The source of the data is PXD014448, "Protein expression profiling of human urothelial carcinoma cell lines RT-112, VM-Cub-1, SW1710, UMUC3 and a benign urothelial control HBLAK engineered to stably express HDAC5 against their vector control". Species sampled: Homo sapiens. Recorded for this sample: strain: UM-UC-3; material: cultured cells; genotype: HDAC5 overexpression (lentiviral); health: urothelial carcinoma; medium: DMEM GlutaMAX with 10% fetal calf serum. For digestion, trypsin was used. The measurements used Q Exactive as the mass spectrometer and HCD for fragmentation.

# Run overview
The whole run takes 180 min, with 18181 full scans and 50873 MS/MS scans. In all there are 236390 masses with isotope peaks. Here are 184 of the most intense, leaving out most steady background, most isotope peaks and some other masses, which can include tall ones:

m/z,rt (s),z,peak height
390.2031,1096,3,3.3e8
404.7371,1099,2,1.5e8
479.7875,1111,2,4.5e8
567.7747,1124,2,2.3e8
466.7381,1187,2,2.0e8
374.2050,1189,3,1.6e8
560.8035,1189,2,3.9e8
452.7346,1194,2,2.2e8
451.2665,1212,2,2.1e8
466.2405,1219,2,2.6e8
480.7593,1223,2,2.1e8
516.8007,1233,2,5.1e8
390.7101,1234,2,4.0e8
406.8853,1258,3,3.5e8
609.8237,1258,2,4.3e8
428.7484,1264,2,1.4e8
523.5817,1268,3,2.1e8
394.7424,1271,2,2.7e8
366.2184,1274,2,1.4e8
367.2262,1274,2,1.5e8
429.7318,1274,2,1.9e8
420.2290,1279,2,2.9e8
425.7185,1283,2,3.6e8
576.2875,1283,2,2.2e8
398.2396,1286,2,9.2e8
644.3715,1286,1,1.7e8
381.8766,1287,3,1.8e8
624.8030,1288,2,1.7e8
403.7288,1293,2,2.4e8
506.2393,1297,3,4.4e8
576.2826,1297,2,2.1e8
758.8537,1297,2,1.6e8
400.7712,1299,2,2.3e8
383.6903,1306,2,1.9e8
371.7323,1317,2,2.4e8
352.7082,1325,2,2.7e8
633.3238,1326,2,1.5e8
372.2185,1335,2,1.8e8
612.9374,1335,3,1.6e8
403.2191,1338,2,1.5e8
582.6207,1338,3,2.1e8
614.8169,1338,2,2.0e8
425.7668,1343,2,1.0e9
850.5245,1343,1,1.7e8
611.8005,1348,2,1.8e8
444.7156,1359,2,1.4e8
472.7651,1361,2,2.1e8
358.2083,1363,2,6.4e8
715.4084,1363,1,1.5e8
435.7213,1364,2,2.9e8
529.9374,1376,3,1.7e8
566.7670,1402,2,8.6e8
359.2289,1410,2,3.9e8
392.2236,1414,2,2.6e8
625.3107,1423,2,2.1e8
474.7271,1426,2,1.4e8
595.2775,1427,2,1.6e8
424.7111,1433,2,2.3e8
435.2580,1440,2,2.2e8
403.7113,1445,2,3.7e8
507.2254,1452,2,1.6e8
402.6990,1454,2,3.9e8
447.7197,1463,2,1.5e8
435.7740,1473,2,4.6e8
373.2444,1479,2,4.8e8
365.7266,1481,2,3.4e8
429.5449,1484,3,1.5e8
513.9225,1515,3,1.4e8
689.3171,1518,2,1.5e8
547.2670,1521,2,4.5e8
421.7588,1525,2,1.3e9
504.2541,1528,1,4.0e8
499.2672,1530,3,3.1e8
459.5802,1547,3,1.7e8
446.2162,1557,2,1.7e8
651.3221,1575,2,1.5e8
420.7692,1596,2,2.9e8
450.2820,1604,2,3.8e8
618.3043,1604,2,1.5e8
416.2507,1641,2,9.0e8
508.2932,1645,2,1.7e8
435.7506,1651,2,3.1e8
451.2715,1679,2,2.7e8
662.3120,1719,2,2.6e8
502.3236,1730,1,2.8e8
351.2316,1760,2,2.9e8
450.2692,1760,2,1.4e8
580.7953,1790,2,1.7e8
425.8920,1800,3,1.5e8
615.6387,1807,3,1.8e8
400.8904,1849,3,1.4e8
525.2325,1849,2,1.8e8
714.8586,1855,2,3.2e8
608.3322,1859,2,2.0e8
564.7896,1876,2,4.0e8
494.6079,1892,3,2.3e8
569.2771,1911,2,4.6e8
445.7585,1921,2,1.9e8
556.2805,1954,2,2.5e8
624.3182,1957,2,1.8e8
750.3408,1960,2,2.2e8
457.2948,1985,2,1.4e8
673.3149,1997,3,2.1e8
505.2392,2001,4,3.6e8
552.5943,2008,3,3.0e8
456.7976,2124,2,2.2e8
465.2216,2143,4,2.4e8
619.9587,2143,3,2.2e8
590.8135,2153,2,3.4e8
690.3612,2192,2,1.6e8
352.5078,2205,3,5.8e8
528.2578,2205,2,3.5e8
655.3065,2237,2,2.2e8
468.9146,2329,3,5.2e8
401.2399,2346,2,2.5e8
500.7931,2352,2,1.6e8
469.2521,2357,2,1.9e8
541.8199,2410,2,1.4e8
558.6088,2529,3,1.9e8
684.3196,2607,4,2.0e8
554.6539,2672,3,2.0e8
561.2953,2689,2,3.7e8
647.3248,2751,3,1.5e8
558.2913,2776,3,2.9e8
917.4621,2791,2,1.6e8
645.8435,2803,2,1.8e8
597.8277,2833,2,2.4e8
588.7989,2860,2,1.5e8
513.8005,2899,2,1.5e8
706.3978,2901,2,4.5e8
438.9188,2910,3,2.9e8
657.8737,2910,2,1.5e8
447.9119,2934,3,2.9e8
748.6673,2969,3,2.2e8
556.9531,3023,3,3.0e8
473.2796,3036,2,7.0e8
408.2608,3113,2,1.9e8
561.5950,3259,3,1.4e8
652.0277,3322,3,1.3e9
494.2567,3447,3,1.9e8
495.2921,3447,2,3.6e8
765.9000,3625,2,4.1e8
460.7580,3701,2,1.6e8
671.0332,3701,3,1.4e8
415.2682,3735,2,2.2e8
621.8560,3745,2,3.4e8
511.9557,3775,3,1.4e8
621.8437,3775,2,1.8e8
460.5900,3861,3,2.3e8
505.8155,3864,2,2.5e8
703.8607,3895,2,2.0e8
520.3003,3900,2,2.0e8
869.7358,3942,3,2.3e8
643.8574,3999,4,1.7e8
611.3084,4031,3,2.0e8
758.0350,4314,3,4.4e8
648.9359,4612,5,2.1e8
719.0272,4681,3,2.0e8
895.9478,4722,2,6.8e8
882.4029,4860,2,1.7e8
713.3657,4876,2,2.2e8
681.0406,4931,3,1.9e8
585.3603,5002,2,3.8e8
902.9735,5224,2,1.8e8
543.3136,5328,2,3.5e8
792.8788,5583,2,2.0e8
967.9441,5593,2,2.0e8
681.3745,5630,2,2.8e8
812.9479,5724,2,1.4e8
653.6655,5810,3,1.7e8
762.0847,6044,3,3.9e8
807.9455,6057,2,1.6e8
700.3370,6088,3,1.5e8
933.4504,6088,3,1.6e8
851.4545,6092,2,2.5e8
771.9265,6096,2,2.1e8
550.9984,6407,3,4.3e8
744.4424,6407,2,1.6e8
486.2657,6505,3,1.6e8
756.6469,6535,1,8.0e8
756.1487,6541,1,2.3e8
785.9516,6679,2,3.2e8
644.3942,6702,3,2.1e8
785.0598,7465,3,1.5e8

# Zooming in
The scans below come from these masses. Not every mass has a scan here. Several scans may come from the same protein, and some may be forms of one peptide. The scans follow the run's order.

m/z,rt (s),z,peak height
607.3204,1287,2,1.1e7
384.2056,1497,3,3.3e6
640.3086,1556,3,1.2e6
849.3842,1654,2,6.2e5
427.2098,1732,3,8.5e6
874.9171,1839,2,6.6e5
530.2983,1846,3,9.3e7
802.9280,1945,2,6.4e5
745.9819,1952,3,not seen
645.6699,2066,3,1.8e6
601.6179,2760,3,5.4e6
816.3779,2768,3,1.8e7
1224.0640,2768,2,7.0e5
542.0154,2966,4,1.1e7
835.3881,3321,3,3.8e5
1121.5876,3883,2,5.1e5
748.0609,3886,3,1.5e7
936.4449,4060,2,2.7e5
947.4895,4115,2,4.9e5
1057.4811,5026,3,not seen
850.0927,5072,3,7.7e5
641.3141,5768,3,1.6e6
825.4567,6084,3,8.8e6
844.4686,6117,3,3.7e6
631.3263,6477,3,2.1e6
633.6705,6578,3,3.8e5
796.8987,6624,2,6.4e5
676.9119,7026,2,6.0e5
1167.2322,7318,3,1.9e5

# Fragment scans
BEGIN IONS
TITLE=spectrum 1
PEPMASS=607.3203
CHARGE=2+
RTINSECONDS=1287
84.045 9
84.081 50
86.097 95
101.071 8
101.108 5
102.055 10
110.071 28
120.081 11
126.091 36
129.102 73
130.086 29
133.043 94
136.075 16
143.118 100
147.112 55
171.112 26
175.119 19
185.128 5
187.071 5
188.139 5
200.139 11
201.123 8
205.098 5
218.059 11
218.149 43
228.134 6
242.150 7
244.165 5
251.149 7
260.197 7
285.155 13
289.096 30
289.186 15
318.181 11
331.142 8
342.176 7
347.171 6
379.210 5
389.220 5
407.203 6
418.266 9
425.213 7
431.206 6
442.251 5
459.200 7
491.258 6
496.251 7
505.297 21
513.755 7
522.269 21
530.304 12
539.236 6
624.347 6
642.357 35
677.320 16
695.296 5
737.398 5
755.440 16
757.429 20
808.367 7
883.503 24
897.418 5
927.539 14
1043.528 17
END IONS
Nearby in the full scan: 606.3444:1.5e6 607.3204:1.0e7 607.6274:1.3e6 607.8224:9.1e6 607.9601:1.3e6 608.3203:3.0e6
Ranked matches: {"GLC(cam)GAIHSSIAK": "99%"}
What each peak is:
84.081	imm(K-17)
86.097	imm(L/I)
101.108	imm(K)
110.071	imm(H)
129.102	y1-18
130.086	y1-17
133.043	imm(C(cam))
143.118	a2
147.112	y1
171.112	b2
185.128	internal AI
200.139	y2-18
201.123	y2-17
218.059	internal C(cam)G
218.149	y2
242.150	internal GAI
251.149	internal IH
289.096	internal C(cam)GA
331.142	b3
379.210	internal GAIH
418.266	y4
425.213	internal IHSS
431.206	a5
442.251	y9(2+)
459.200	b5
505.297	y5
513.755	y10-17(2+)
522.269	y10(2+)
624.347	y6-18
642.357	y6
755.440	y7
883.503	y9
1043.528	y10

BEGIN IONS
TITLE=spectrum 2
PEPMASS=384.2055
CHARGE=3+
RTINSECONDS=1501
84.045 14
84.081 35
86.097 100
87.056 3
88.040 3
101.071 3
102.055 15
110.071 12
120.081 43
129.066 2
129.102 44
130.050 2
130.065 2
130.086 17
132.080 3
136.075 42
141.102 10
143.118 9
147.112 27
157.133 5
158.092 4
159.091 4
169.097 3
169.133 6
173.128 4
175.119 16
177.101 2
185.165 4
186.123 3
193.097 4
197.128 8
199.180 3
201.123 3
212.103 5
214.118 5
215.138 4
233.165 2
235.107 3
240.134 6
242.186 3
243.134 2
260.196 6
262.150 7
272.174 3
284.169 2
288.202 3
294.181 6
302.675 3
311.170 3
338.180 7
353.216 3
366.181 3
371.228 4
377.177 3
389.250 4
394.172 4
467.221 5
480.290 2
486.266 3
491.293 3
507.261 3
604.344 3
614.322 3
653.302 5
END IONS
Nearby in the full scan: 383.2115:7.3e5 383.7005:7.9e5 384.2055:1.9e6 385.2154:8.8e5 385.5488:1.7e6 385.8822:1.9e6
Ranked matches: {"KELEEDFIK": "90%"}
What each peak is:
84.045	imm(E-18)
84.081	imm(K-17)
86.097	imm(L/I)
88.040	imm(D)
102.055	imm(E)
120.081	imm(F)
129.102	y1-18
130.086	y1-17
147.112	y1
240.134	b2-18
242.186	y2-18
260.196	y2
353.216	b3-18
371.228	b3

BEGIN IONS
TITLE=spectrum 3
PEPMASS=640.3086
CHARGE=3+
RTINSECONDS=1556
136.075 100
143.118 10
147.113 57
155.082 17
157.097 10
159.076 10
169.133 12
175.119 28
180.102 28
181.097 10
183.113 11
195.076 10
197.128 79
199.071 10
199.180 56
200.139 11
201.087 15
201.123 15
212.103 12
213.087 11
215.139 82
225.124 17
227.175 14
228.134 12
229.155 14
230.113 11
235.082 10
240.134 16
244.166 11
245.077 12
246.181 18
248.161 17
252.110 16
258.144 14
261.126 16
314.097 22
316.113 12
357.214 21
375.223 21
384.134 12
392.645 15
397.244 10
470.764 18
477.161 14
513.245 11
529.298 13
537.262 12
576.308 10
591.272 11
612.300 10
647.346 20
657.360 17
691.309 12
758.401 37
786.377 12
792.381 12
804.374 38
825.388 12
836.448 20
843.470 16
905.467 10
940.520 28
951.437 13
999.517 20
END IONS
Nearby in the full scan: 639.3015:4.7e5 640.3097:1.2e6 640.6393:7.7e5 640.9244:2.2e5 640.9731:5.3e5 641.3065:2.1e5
Ranked matches: no peptide assigned

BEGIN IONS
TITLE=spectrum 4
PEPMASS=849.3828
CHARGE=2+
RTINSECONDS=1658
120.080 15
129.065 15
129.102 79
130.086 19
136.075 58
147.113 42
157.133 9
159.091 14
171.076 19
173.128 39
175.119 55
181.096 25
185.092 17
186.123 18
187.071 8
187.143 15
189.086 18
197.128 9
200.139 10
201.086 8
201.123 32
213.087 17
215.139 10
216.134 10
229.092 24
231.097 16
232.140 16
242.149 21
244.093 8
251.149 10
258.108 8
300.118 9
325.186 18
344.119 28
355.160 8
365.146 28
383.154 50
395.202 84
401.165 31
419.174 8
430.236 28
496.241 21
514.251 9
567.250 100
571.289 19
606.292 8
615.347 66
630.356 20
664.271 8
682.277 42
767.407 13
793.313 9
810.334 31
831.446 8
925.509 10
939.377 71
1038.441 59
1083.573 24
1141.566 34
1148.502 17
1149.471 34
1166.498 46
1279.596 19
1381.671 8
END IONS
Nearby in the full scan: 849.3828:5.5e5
Ranked matches: {"ETSTLQVEQN(deam)GDYGR": "99%"}
What each peak is:
136.075	imm(Y)
171.076	internal TS-18
175.119	y1
187.143	internal TL-28
189.086	internal TS
197.128	internal TL-18
213.087	b2-18
215.139	internal TL
231.097	b2
232.140	y2
242.149	internal LQ
244.093	internal QN(deam)
258.108	internal EQ
300.118	b3-18
395.202	y3
401.165	b4-18
419.174	b4
514.251	b5-18
567.250	y5
664.271	y6-18
682.277	y6
793.313	y7-17
810.334	y7
939.377	y8
1038.441	y9
1148.502	y10-18
1149.471	y10-17
1166.498	y10
1279.596	y11

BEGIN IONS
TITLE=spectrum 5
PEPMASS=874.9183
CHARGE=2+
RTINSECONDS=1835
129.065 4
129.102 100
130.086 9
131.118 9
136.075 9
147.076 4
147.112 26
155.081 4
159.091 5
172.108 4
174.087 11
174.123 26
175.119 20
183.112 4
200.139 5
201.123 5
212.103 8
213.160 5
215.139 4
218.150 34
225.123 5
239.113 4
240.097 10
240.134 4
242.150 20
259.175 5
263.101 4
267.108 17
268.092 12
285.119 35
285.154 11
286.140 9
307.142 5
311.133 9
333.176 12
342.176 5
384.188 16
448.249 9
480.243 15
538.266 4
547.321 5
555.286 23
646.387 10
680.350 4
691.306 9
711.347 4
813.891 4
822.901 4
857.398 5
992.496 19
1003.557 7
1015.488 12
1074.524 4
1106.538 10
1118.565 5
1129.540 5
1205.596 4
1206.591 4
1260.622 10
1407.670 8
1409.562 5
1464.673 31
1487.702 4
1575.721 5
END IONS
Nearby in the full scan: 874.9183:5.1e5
Ranked matches: {"(cam)-VQGSDSDEEVVVATTR": "75%"}
What each peak is:
129.102	a1
175.119	y1
285.154	b2
342.176	b3
448.249	y4
547.321	y5
646.387	y6
1118.565	y10
1205.596	y11
1206.591	y11+i
1407.670	y13
1464.673	y14
1575.721	y15-17

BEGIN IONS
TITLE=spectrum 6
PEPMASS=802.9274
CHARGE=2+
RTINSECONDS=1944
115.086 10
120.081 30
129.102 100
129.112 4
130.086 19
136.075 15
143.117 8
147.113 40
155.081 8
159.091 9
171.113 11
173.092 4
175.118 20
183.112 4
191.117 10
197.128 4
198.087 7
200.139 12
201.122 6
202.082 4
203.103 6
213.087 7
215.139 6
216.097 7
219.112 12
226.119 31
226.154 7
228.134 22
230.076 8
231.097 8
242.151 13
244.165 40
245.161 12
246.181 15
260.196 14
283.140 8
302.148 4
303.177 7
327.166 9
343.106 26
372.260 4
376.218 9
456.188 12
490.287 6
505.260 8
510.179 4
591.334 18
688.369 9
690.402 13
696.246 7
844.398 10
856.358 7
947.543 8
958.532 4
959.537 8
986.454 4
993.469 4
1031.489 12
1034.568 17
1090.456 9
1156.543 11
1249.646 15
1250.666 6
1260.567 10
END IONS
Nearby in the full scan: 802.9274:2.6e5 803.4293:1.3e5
Ranked matches: {"GGLQSQSGTVVTTEIK": "99%"}
What each peak is:
129.102	y1-18
130.086	y1-17
147.113	y1
200.139	a3
228.134	b3
260.196	y2
490.287	y4
591.334	y5
690.402	y6
947.543	y9
1034.568	y10

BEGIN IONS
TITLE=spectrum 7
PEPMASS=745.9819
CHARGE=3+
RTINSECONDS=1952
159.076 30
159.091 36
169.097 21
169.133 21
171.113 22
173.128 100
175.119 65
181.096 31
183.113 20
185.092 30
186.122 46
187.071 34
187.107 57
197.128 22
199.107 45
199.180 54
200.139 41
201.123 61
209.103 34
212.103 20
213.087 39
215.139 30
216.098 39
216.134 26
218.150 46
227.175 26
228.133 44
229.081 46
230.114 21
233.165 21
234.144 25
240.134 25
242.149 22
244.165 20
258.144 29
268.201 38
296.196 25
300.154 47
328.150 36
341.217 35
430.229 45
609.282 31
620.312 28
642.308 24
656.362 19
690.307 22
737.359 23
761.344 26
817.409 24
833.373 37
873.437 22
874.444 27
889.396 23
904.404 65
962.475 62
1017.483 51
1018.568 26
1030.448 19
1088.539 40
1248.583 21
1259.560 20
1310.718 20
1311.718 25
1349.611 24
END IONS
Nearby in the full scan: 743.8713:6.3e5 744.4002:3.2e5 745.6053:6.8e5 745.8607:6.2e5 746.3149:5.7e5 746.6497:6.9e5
Ranked matches: {"(ac)-ADVEDGEETC(cam)ALASHSGSSGSK": "90%"}
What each peak is:
216.134	y2-18
229.081	b2
234.144	y2
300.154	a3
328.150	b3
609.282	y7
833.373	y9
904.404	y10
1017.483	y11
1088.539	y12
1349.611	y14

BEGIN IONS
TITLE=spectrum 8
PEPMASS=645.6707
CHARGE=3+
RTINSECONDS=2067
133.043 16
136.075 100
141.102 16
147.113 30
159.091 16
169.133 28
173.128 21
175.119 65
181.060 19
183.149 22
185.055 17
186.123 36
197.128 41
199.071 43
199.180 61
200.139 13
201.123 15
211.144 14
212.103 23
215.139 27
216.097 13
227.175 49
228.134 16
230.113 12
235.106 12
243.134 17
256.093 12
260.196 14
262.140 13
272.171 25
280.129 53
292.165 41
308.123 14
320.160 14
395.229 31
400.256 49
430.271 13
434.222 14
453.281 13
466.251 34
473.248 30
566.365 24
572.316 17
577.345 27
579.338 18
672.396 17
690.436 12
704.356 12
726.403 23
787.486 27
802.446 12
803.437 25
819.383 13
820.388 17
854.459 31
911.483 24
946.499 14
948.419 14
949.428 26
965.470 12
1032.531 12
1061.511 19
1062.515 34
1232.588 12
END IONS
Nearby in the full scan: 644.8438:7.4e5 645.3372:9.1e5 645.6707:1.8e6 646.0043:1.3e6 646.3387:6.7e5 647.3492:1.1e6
Ranked matches: {"(cam)-KVVYENAYGQFIGPHR": "25%", "K(cam)VVYENAYGQFIGPHR": "15%"}
What each peak is, assuming the first:
136.075	imm(Y)
175.119	y1
186.123	b1
466.251	y4
579.338	y5
726.403	y6
854.459	y7
911.483	y8

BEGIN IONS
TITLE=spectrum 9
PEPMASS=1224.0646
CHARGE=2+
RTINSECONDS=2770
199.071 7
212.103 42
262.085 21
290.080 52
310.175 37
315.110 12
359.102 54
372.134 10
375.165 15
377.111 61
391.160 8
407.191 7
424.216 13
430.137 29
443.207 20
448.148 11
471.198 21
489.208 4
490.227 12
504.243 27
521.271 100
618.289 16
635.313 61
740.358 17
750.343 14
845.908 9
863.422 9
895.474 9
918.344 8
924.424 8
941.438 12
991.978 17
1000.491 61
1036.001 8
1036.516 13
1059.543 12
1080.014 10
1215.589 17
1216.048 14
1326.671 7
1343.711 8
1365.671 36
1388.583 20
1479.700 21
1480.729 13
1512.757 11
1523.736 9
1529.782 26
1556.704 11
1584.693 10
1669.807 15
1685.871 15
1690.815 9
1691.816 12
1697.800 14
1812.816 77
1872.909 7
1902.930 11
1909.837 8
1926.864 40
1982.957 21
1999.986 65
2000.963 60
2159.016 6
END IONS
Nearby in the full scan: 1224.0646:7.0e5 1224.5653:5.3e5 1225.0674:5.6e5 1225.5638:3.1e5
Ranked matches: {"C(cam)ESAPGC(cam)GVWQRPVIDNPNYK": "99%"}
What each peak is:
212.103	internal NP
262.085	a2
290.080	b2
310.175	y2
315.110	internal PGC(cam)
359.102	b3-18
372.134	internal PGC(cam)G
375.165	internal PNY
377.111	b3
407.191	y3-17
424.216	y3
430.137	b4-18
448.148	b4
471.198	internal PGC(cam)GV
489.208	internal NPNY
504.243	y4-17
521.271	y4
618.289	y5-17
635.313	y5
750.343	y6
863.422	y7
918.344	b9
991.978	y17-17(2+)
1000.491	y17(2+)
1036.001	y18(2+)
1059.543	y9
1326.671	y11-17
1343.711	y11
1388.583	b12
1512.757	y12-17
1529.782	y12
1556.704	a14
1584.693	b14
1685.871	y14
1697.800	b15
1812.816	b16
1902.930	y16
1909.837	b17-17
1926.864	b17
1982.957	y17-17
1999.986	y17

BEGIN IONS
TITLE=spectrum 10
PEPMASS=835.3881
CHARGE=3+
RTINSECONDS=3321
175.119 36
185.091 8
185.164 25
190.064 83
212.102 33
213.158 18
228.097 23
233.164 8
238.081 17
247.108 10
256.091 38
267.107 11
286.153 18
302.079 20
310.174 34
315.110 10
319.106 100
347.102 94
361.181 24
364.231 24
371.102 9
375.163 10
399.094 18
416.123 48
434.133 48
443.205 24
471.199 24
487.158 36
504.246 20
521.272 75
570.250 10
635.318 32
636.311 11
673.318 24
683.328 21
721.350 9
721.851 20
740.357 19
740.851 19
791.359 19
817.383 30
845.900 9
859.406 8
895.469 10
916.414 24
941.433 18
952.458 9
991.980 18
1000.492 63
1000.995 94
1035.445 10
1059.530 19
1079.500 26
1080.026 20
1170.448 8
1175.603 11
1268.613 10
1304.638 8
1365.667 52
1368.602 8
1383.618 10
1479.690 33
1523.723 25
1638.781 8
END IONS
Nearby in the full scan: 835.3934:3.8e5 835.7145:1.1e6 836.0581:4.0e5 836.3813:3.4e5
Ranked matches: {"(cam)-C(cam)ESAPGC(cam)GVWQRPVIDNPNYK": "40%"}
What each peak is:
185.164	internal VI-28
190.064	a1
212.102	internal NP
213.158	internal VI
286.153	internal VW
310.174	y2
315.110	internal PGC(cam)
319.106	a2
347.102	b2
375.163	internal PNY
416.123	b3-18
434.133	b3
471.199	internal PGC(cam)GV
487.158	b4-18
504.246	y4-17
521.272	y4
635.318	y5
991.980	y17-17(2+)
1000.492	y17(2+)
1000.995	y17(2+)+i

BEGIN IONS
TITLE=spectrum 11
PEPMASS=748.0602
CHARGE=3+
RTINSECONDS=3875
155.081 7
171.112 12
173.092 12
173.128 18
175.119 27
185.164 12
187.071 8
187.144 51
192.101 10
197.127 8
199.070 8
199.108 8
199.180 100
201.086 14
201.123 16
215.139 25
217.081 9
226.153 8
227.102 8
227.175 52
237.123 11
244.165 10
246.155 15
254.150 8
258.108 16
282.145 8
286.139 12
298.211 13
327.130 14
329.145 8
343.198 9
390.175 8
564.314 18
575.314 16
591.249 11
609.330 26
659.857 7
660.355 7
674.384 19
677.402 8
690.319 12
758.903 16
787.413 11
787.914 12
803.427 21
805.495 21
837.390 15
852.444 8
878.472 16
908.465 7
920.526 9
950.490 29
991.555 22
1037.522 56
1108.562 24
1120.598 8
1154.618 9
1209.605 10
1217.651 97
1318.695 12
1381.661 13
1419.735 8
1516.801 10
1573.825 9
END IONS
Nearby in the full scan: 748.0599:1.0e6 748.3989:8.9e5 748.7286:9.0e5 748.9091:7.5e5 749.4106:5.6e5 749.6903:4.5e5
Ranked matches: {"IIAEGANGPTTPEADKIFLER": "99%"}
What each peak is:
155.081	internal GP
171.112	internal PT-28
173.092	internal AE-28
175.119	y1
187.071	internal EG
199.108	internal PT
199.180	a2
201.086	internal AE
227.102	internal PE
227.175	b2
258.108	internal AEG
298.211	b3
329.145	internal AEGA
564.314	y4
609.330	y10(2+)
659.857	y11(2+)
660.355	y11(2+)+i
677.402	y5
758.903	y13(2+)
787.413	y14(2+)
787.914	y14(2+)+i
805.495	y6
908.465	y17(2+)
920.526	y7
991.555	y8
1120.598	y9
1217.651	y10
1318.695	y11
1419.735	y12
1516.801	y13
1573.825	y14

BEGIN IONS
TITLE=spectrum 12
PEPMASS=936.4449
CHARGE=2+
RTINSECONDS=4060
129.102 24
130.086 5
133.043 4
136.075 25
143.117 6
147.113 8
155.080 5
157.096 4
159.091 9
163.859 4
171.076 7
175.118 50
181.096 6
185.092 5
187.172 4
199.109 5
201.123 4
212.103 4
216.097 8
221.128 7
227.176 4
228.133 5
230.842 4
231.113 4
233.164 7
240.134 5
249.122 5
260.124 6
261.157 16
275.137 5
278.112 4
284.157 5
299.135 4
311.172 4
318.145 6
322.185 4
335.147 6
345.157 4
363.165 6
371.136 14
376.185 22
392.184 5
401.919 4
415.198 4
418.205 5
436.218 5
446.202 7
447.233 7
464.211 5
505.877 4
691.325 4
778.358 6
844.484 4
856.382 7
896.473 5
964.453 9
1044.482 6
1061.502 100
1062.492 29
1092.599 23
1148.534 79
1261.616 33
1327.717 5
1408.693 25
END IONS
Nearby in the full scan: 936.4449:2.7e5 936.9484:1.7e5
Ranked matches: {"FTSGAFLSPSVSVQEC(cam)R": "90%"}
What each peak is:
133.043	imm(C(cam))
157.096	internal SP-28
175.118	y1
185.092	internal SP
201.123	internal LS
216.097	internal SGA
221.128	a2
228.133	internal VQ
231.113	b2-18
233.164	internal FL-28
249.122	b2
261.157	internal FL
318.145	b3-18
335.147	y2
363.165	internal SGAF
436.218	a5
446.202	b5-18
464.211	b5
691.325	y5
778.358	y6
964.453	y8
1044.482	y9-17
1061.502	y9
1148.534	y10
1261.616	y11
1408.693	b14

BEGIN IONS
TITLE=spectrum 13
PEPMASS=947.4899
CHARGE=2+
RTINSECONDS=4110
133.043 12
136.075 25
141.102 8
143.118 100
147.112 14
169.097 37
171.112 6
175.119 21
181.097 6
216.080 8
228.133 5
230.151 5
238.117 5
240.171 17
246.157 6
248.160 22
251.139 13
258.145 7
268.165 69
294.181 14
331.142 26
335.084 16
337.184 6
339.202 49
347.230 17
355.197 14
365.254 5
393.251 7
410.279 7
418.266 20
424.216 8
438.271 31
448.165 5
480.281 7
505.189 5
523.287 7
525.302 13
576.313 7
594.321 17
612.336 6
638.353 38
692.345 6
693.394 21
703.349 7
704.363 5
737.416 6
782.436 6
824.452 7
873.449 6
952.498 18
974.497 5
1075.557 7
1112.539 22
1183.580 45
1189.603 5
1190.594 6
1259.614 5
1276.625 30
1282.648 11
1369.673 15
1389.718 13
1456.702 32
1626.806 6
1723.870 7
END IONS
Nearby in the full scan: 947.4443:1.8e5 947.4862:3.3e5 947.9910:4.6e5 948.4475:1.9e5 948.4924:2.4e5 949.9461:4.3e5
Ranked matches: {"(cam)-LPAVSSVAC(cam)GASVGYAVTK": "85%"}
What each peak is:
133.043	imm(C(cam))
136.075	imm(Y)
141.102	internal PA-28
143.118	a1
147.112	y1
169.097	internal PA
171.112	b1
230.151	y2-18
240.171	a2
248.160	y2
258.145	internal AVS
268.165	b2
331.142	internal VAC(cam)
339.202	b3
347.230	y3
355.197	internal PAVS
418.266	y4
438.271	b4
525.302	b5
594.321	b6-18
612.336	b6
638.353	y6
693.394	b7-18
737.416	y7
782.436	b8
824.452	y8
952.498	y10
1112.539	y11
1183.580	y12
1282.648	y13
1369.673	y14
1456.702	y15
1626.806	y17
1723.870	y18

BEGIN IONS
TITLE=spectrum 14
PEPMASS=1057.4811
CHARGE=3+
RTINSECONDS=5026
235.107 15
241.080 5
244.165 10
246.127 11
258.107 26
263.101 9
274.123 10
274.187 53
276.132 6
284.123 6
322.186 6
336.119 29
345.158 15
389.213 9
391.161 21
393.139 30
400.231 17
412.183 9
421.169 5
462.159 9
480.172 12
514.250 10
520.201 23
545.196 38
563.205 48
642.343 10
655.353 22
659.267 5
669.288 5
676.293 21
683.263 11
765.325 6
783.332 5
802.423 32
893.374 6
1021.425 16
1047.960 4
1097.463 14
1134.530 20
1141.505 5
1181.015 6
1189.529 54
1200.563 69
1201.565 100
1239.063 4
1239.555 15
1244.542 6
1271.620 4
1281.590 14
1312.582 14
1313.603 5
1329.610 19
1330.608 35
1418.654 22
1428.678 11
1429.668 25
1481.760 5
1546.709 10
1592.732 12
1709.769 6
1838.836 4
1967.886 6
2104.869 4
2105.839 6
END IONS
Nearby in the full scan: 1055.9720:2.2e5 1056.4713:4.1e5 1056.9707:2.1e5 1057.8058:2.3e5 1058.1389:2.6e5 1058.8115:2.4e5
Ranked matches: {"(cam)-YDGSTIVPGEQGAEYQHFIQQC(cam)TDDVR": "75%"}
What each peak is:
258.107	internal GAE
274.187	y2
284.123	internal PGE
336.119	b2
389.213	y3
393.139	b3
412.183	internal PGEQ
421.169	internal EYQ
462.159	b4-18
480.172	b4
563.205	b5-18
676.293	b6-18
765.325	y6
893.374	y7
1021.425	y8
1047.960	y17(2+)
1134.530	y9
1181.015	y20-17(2+)
1189.529	y20(2+)
1239.063	y21(2+)
1244.542	b12-17
1281.590	y10
1418.654	y11
1546.709	y12
1709.769	y13
1838.836	y14

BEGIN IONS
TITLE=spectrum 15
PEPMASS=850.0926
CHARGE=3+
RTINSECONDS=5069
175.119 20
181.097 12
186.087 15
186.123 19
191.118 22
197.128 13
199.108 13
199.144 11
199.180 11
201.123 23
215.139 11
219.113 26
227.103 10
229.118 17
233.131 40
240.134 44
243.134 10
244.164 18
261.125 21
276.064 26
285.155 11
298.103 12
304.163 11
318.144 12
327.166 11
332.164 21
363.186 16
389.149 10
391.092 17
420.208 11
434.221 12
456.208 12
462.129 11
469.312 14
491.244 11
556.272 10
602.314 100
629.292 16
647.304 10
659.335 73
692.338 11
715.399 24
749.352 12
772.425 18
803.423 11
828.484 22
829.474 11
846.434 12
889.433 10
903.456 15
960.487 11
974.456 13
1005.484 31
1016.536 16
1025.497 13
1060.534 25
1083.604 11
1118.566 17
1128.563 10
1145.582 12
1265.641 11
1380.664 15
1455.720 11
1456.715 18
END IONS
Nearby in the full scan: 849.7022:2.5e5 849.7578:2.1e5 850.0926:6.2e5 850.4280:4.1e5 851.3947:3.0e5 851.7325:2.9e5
Ranked matches: {"AK(cm)PYEGSILEADC(cam)DILIPAASEK": "30%"}
What each peak is:
240.134	b2-18
327.166	internal PAAS
363.186	y3
389.149	internal C(cam)DI
391.092	internal DC(cam)D
434.221	y4
456.208	internal PAASE
462.129	internal ADC(cam)D
602.314	y6
629.292	b5-18
647.304	b5
715.399	y7
828.484	y8
1128.563	b10-18

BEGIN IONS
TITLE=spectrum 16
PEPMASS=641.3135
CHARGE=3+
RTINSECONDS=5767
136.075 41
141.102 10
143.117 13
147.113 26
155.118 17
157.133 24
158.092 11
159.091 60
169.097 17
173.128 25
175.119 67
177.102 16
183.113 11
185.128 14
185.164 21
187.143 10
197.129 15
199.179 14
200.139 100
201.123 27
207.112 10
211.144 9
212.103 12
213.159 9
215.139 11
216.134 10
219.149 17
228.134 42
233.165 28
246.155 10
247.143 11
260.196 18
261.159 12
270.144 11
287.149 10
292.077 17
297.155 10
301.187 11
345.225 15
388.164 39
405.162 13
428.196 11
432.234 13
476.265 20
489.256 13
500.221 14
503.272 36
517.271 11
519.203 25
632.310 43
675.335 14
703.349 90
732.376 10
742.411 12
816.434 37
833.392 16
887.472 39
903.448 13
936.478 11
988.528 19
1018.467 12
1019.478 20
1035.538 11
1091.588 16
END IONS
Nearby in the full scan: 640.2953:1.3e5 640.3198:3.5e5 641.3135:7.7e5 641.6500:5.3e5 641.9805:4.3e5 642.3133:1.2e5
Ranked matches: {"(cam)-AVC(cam)MLSNTTAIAEAWAR": "70%"}
What each peak is:
157.133	internal AI-28
158.092	y1-17
159.091	imm(W)
173.128	internal LS-28
175.119	y1
183.113	internal LS-18
185.128	internal AI
200.139	a2
201.123	internal LS
228.134	b2
246.155	y2
292.077	internal C(cam)M
388.164	b3
405.162	internal C(cam)ML
432.234	y3
503.272	y4
519.203	b4
632.310	y5
703.349	y6
816.434	y7
887.472	y8
988.528	y9

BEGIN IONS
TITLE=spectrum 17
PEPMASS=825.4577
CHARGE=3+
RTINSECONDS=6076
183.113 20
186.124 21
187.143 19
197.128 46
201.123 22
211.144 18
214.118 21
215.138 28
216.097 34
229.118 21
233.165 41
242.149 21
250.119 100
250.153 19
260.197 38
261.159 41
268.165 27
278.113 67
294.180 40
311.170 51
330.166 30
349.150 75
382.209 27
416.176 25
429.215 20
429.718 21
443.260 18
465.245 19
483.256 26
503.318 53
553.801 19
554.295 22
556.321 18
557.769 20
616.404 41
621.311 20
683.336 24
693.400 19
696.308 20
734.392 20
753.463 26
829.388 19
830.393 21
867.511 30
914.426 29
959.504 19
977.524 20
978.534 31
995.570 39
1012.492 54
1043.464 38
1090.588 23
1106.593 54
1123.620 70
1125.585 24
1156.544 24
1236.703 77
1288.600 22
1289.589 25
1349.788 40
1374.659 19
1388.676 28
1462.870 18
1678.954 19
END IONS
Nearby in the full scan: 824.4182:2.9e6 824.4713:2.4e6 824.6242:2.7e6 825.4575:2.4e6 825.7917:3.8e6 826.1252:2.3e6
Ranked matches: {"APVNTAELTDLLIQQNHIGSVIK": "99%"}
What each peak is:
186.124	internal VN-28
197.128	internal PV
201.123	internal DL-28
214.118	internal VN
215.138	y4-17(2+)
216.097	internal NT
229.118	internal DL
242.149	internal IQ
250.153	b3-18
260.197	y2
268.165	b3
311.170	internal PVN
330.166	internal LTD
382.209	b4
416.176	internal NTAE
465.245	b5-18
483.256	b5
503.318	y5
553.801	y10-17(2+)
554.295	b6
616.404	y6
683.336	b7
753.463	y7
867.511	y8
977.524	b18-18(2+)
978.534	y9-17
995.570	y9
1012.492	b10
1106.593	y10-17
1123.620	y10
1125.585	b11
1236.703	y11
1349.788	y12
1462.870	y13
1678.954	y15

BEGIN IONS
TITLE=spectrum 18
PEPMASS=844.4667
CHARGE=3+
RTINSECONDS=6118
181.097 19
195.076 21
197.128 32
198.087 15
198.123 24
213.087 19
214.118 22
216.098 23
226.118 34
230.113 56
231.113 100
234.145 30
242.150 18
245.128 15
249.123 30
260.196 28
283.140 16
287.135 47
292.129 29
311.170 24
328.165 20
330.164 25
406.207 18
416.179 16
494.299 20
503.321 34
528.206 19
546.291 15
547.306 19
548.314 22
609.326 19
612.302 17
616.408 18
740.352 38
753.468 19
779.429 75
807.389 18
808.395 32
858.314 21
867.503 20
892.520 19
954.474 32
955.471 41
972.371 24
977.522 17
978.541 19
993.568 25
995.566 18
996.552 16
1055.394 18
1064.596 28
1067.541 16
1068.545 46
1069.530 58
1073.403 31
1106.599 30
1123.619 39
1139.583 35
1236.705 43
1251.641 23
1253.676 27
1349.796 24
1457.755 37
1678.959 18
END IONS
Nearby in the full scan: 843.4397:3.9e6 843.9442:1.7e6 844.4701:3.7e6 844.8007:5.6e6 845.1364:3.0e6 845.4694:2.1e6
Against scan 17, the neutral mass is about 57.03 Da heavier. Recurring here: scan 17's y6, y7, y8, y9, y10, y11, y12 and y15. Shifted by that mass: that scan's b7 to 740.352, b10 to 1069.530.
Ranked matches: {"(cam)-APVNTAELTDLLIQQNHIGSVIK": "70%"}
What each peak is:
198.123	a2
226.118	b2
260.196	y2
287.135	internal NTA
311.170	internal PVN
330.164	internal LTD
416.179	internal NTAE
503.321	y5
612.302	internal PVNTAE
616.408	y6
740.352	b7
753.468	y7
867.503	y8
954.474	b9
978.541	y9-17
995.566	y9
996.552	y18(2+)
1069.530	b10
1106.599	y10-17
1123.619	y10
1236.705	y11
1349.796	y12
1678.959	y15

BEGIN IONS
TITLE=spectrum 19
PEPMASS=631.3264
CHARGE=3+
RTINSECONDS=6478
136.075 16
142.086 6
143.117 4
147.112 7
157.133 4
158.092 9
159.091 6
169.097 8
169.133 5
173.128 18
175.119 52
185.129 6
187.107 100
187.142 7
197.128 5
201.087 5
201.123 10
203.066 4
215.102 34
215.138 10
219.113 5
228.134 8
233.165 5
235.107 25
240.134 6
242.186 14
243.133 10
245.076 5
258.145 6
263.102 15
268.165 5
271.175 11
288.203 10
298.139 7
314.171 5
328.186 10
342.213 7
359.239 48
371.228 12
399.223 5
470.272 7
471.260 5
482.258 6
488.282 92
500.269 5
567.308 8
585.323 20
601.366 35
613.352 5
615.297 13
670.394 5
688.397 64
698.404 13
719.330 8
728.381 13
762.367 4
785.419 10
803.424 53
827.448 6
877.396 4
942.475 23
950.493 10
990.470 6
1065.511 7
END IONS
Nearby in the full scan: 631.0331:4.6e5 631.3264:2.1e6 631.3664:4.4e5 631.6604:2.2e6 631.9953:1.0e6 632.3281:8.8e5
Ranked matches: {"DVIKEIEDFDSLEALR": "99%"}
What each peak is:
157.133	internal AL-28
158.092	y1-17
173.128	internal SL-28
175.119	y1
185.129	internal AL
187.107	a2
201.087	internal EA
201.123	internal SL
203.066	internal DS
215.102	b2
215.138	internal EI-28
235.107	internal DF-28
240.134	internal KE-18
242.186	internal IK
243.133	internal EI
245.076	internal ED
258.145	internal KE
263.102	internal DF
271.175	y2-17
288.203	y2
314.171	internal LEA
328.186	b3
342.213	y3-17
359.239	y3
371.228	internal IKE
470.272	y4-18
471.260	y4-17
488.282	y4
500.269	internal KEIE
567.308	b5-18
585.323	b5
601.366	y5
688.397	y6
698.404	b6
785.419	y7-18
803.424	y7
827.448	b7
942.475	b8
950.493	y8
1065.511	y9

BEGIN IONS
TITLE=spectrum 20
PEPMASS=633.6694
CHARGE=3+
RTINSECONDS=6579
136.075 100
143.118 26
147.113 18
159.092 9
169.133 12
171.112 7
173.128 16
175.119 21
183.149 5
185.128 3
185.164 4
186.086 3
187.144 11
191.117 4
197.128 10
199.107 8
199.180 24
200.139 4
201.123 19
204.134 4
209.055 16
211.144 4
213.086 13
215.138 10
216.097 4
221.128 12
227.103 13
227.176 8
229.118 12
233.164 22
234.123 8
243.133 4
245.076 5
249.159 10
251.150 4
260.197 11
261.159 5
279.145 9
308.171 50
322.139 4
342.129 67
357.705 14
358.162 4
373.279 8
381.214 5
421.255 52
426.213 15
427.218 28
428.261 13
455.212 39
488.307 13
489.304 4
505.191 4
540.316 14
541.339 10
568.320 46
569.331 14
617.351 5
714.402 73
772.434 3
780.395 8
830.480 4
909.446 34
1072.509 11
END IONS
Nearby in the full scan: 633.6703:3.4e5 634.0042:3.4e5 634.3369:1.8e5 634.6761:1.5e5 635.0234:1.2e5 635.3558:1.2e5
Ranked matches: {"(cam)-LHLFPDEYIPEDILK": "85%"}
What each peak is:
136.075	imm(Y)
143.118	a1
147.113	y1
171.112	b1
183.149	internal IP-28
187.144	y3(2+)
199.107	internal PE-28
199.180	internal IL-28
201.123	internal DI-28
211.144	internal IP
213.086	internal PD
227.103	internal PE
227.176	internal IL
229.118	internal DI
233.164	internal LF-28
245.076	internal DE
251.150	internal HL
260.197	y2
261.159	internal LF
308.171	b2
342.129	internal PDE
357.705	y6(2+)
358.162	internal EDI
373.279	y3
421.255	b3
455.212	internal IPED
488.307	y4
505.191	internal PDEY
568.320	b4
617.351	y5
714.402	y6
780.395	b6
909.446	b7
1072.509	b8

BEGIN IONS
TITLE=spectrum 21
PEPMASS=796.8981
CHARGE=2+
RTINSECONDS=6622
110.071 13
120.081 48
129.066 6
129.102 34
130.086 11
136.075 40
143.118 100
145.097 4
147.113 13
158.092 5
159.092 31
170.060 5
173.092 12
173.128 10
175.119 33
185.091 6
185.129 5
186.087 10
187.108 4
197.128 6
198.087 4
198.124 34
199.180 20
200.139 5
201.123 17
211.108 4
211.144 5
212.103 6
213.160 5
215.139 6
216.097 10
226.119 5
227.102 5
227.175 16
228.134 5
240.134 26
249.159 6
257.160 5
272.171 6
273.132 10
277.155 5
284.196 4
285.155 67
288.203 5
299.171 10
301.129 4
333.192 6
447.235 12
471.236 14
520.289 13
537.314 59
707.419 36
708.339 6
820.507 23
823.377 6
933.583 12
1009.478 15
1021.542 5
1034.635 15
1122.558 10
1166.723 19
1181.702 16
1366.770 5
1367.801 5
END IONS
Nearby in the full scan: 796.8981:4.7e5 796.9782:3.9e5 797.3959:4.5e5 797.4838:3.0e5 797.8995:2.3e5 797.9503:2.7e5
Ranked matches: {"(cam)-LNWLSVDFNNWK": "70%"}
What each peak is:
120.081	imm(F)
129.102	y1-18
130.086	y1-17
143.118	a1
147.113	y1
159.092	imm(W)
257.160	a2
285.155	b2
333.192	y2
447.235	y3
471.236	b3
823.377	y6
1009.478	y8
1122.558	y9

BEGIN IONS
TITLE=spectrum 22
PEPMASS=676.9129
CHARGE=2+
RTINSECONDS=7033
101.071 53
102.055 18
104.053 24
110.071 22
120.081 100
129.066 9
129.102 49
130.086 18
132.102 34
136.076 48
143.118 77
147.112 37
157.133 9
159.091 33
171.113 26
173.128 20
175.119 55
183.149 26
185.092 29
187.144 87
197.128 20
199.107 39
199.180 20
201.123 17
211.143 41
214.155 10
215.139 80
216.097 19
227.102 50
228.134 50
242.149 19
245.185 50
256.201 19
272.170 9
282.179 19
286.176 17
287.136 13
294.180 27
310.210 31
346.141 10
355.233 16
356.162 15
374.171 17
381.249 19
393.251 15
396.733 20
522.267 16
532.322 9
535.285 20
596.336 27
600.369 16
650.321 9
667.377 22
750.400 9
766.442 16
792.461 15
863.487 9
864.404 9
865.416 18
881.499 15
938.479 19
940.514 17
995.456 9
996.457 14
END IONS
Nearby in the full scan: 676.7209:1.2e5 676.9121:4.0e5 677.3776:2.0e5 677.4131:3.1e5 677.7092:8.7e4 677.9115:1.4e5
Ranked matches: {"TIAPLVASGAVQLI": "90%"}
What each peak is:
101.071	imm(Q)
132.102	y1
187.144	a2
197.128	b2-18
215.139	b2
216.097	internal ASG
228.134	internal GAV
245.185	y2
282.179	internal IAP
286.176	b3
287.136	internal ASGA
310.210	internal PLV
355.233	y3-18
381.249	internal APLV
600.369	y6
792.461	b9-18
881.499	b10

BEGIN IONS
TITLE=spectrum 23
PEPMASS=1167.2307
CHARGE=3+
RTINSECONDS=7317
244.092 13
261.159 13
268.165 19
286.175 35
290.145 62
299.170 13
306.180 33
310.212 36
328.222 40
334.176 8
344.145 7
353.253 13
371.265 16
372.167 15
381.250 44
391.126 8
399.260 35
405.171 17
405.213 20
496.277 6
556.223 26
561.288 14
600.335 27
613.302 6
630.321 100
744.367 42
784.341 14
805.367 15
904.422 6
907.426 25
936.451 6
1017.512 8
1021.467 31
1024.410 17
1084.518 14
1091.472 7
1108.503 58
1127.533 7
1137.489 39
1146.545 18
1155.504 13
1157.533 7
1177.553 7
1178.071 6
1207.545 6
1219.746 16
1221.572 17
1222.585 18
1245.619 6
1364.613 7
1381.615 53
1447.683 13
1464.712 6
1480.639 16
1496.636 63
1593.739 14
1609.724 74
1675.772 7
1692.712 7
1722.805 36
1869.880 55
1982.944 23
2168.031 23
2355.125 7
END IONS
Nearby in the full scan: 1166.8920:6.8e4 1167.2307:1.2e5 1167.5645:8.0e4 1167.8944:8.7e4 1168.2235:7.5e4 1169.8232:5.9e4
Ranked matches: {"LLTALNEC(cam)TEWGQIFILDC(cam)LSNYNPKDDR selected as M+1": "90%"}
What each peak is:
244.092	internal NE
261.159	internal IF
268.165	internal LTA-18
286.175	internal LTA
290.145	y2
299.170	internal ALN
310.212	b3-18
328.222	b3
371.265	a4
372.167	internal WGQ
381.250	b4-18
391.126	internal EC(cam)T
399.260	b4
405.171	y3
613.302	y5-17
630.321	y5
744.367	y6
805.367	y13(2+)
907.426	y7
1021.467	y8
1084.518	y18(2+)
1091.472	y9-17
1108.503	y9
1127.533	b10-18
1177.553	y19(2+)
1221.572	y10
1222.585	y10+i
1381.615	y11
1496.636	y12
1609.724	y13
1722.805	y14
1869.880	y15
1982.944	y16
2168.031	y18

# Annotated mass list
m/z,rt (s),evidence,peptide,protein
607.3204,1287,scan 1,GLC(cam)GAIHSSIAK,ATP5F1C
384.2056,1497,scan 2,KELEEDFIK,COTL1
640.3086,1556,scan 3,unknown,-
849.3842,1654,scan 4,ETSTLQVEQN(deam)GDYGR,LARP4
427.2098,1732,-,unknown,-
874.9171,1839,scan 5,(cam)-VQGSDSDEEVVVATTR (uncertain),"VARS1, if the peptide is right"
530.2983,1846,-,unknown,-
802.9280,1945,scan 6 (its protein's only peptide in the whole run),GGLQSQSGTVVTTEIK,TCF12 (rests on one peptide)
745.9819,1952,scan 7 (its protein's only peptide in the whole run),(ac)-ADVEDGEETC(cam)ALASHSGSSGSK,RNF7 (rests on one peptide)
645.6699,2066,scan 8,(cam)-KVVYENAYGQFIGPHR (only a guess),"TXNRD1, if the peptide is right"
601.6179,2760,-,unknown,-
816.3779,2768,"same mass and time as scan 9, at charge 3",C(cam)ESAPGC(cam)GVWQRPVIDNPNYK,CANX
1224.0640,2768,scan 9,C(cam)ESAPGC(cam)GVWQRPVIDNPNYK,CANX
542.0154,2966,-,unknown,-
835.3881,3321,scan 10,(cam)-C(cam)ESAPGC(cam)GVWQRPVIDNPNYK (only a guess),"CANX, if the peptide is right"
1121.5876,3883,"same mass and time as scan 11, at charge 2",IIAEGANGPTTPEADKIFLER,GLUD1 (or a close relative)
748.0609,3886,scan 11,IIAEGANGPTTPEADKIFLER,GLUD1 (or a close relative)
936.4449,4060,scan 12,FTSGAFLSPSVSVQEC(cam)R,NUP98
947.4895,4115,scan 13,(cam)-LPAVSSVAC(cam)GASVGYAVTK,RCC1
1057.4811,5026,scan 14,(cam)-YDGSTIVPGEQGAEYQHFIQQC(cam)TDDVR (uncertain),"COTL1, if the peptide is right"
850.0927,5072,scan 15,AK(cm)PYEGSILEADC(cam)DILIPAASEK (only a guess),"GLUD1, if the peptide is right"
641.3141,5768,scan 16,(cam)-AVC(cam)MLSNTTAIAEAWAR (uncertain),"TUBA1B (or a close relative), if the peptide is right"
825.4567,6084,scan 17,APVNTAELTDLLIQQNHIGSVIK,BCCIP
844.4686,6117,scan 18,(cam)-APVNTAELTDLLIQQNHIGSVIK (uncertain),"BCCIP, if the peptide is right"
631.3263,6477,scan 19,DVIKEIEDFDSLEALR,RANGAP1
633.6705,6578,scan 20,(cam)-LHLFPDEYIPEDILK,MRPL13
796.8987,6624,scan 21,(cam)-LNWLSVDFNNWK (uncertain),"PTGES3, if the peptide is right"
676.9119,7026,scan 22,TIAPLVASGAVQLI,GINS4
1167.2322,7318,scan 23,LLTALNEC(cam)TEWGQIFILDC(cam)LSNYNPKDDR selected as M+1,-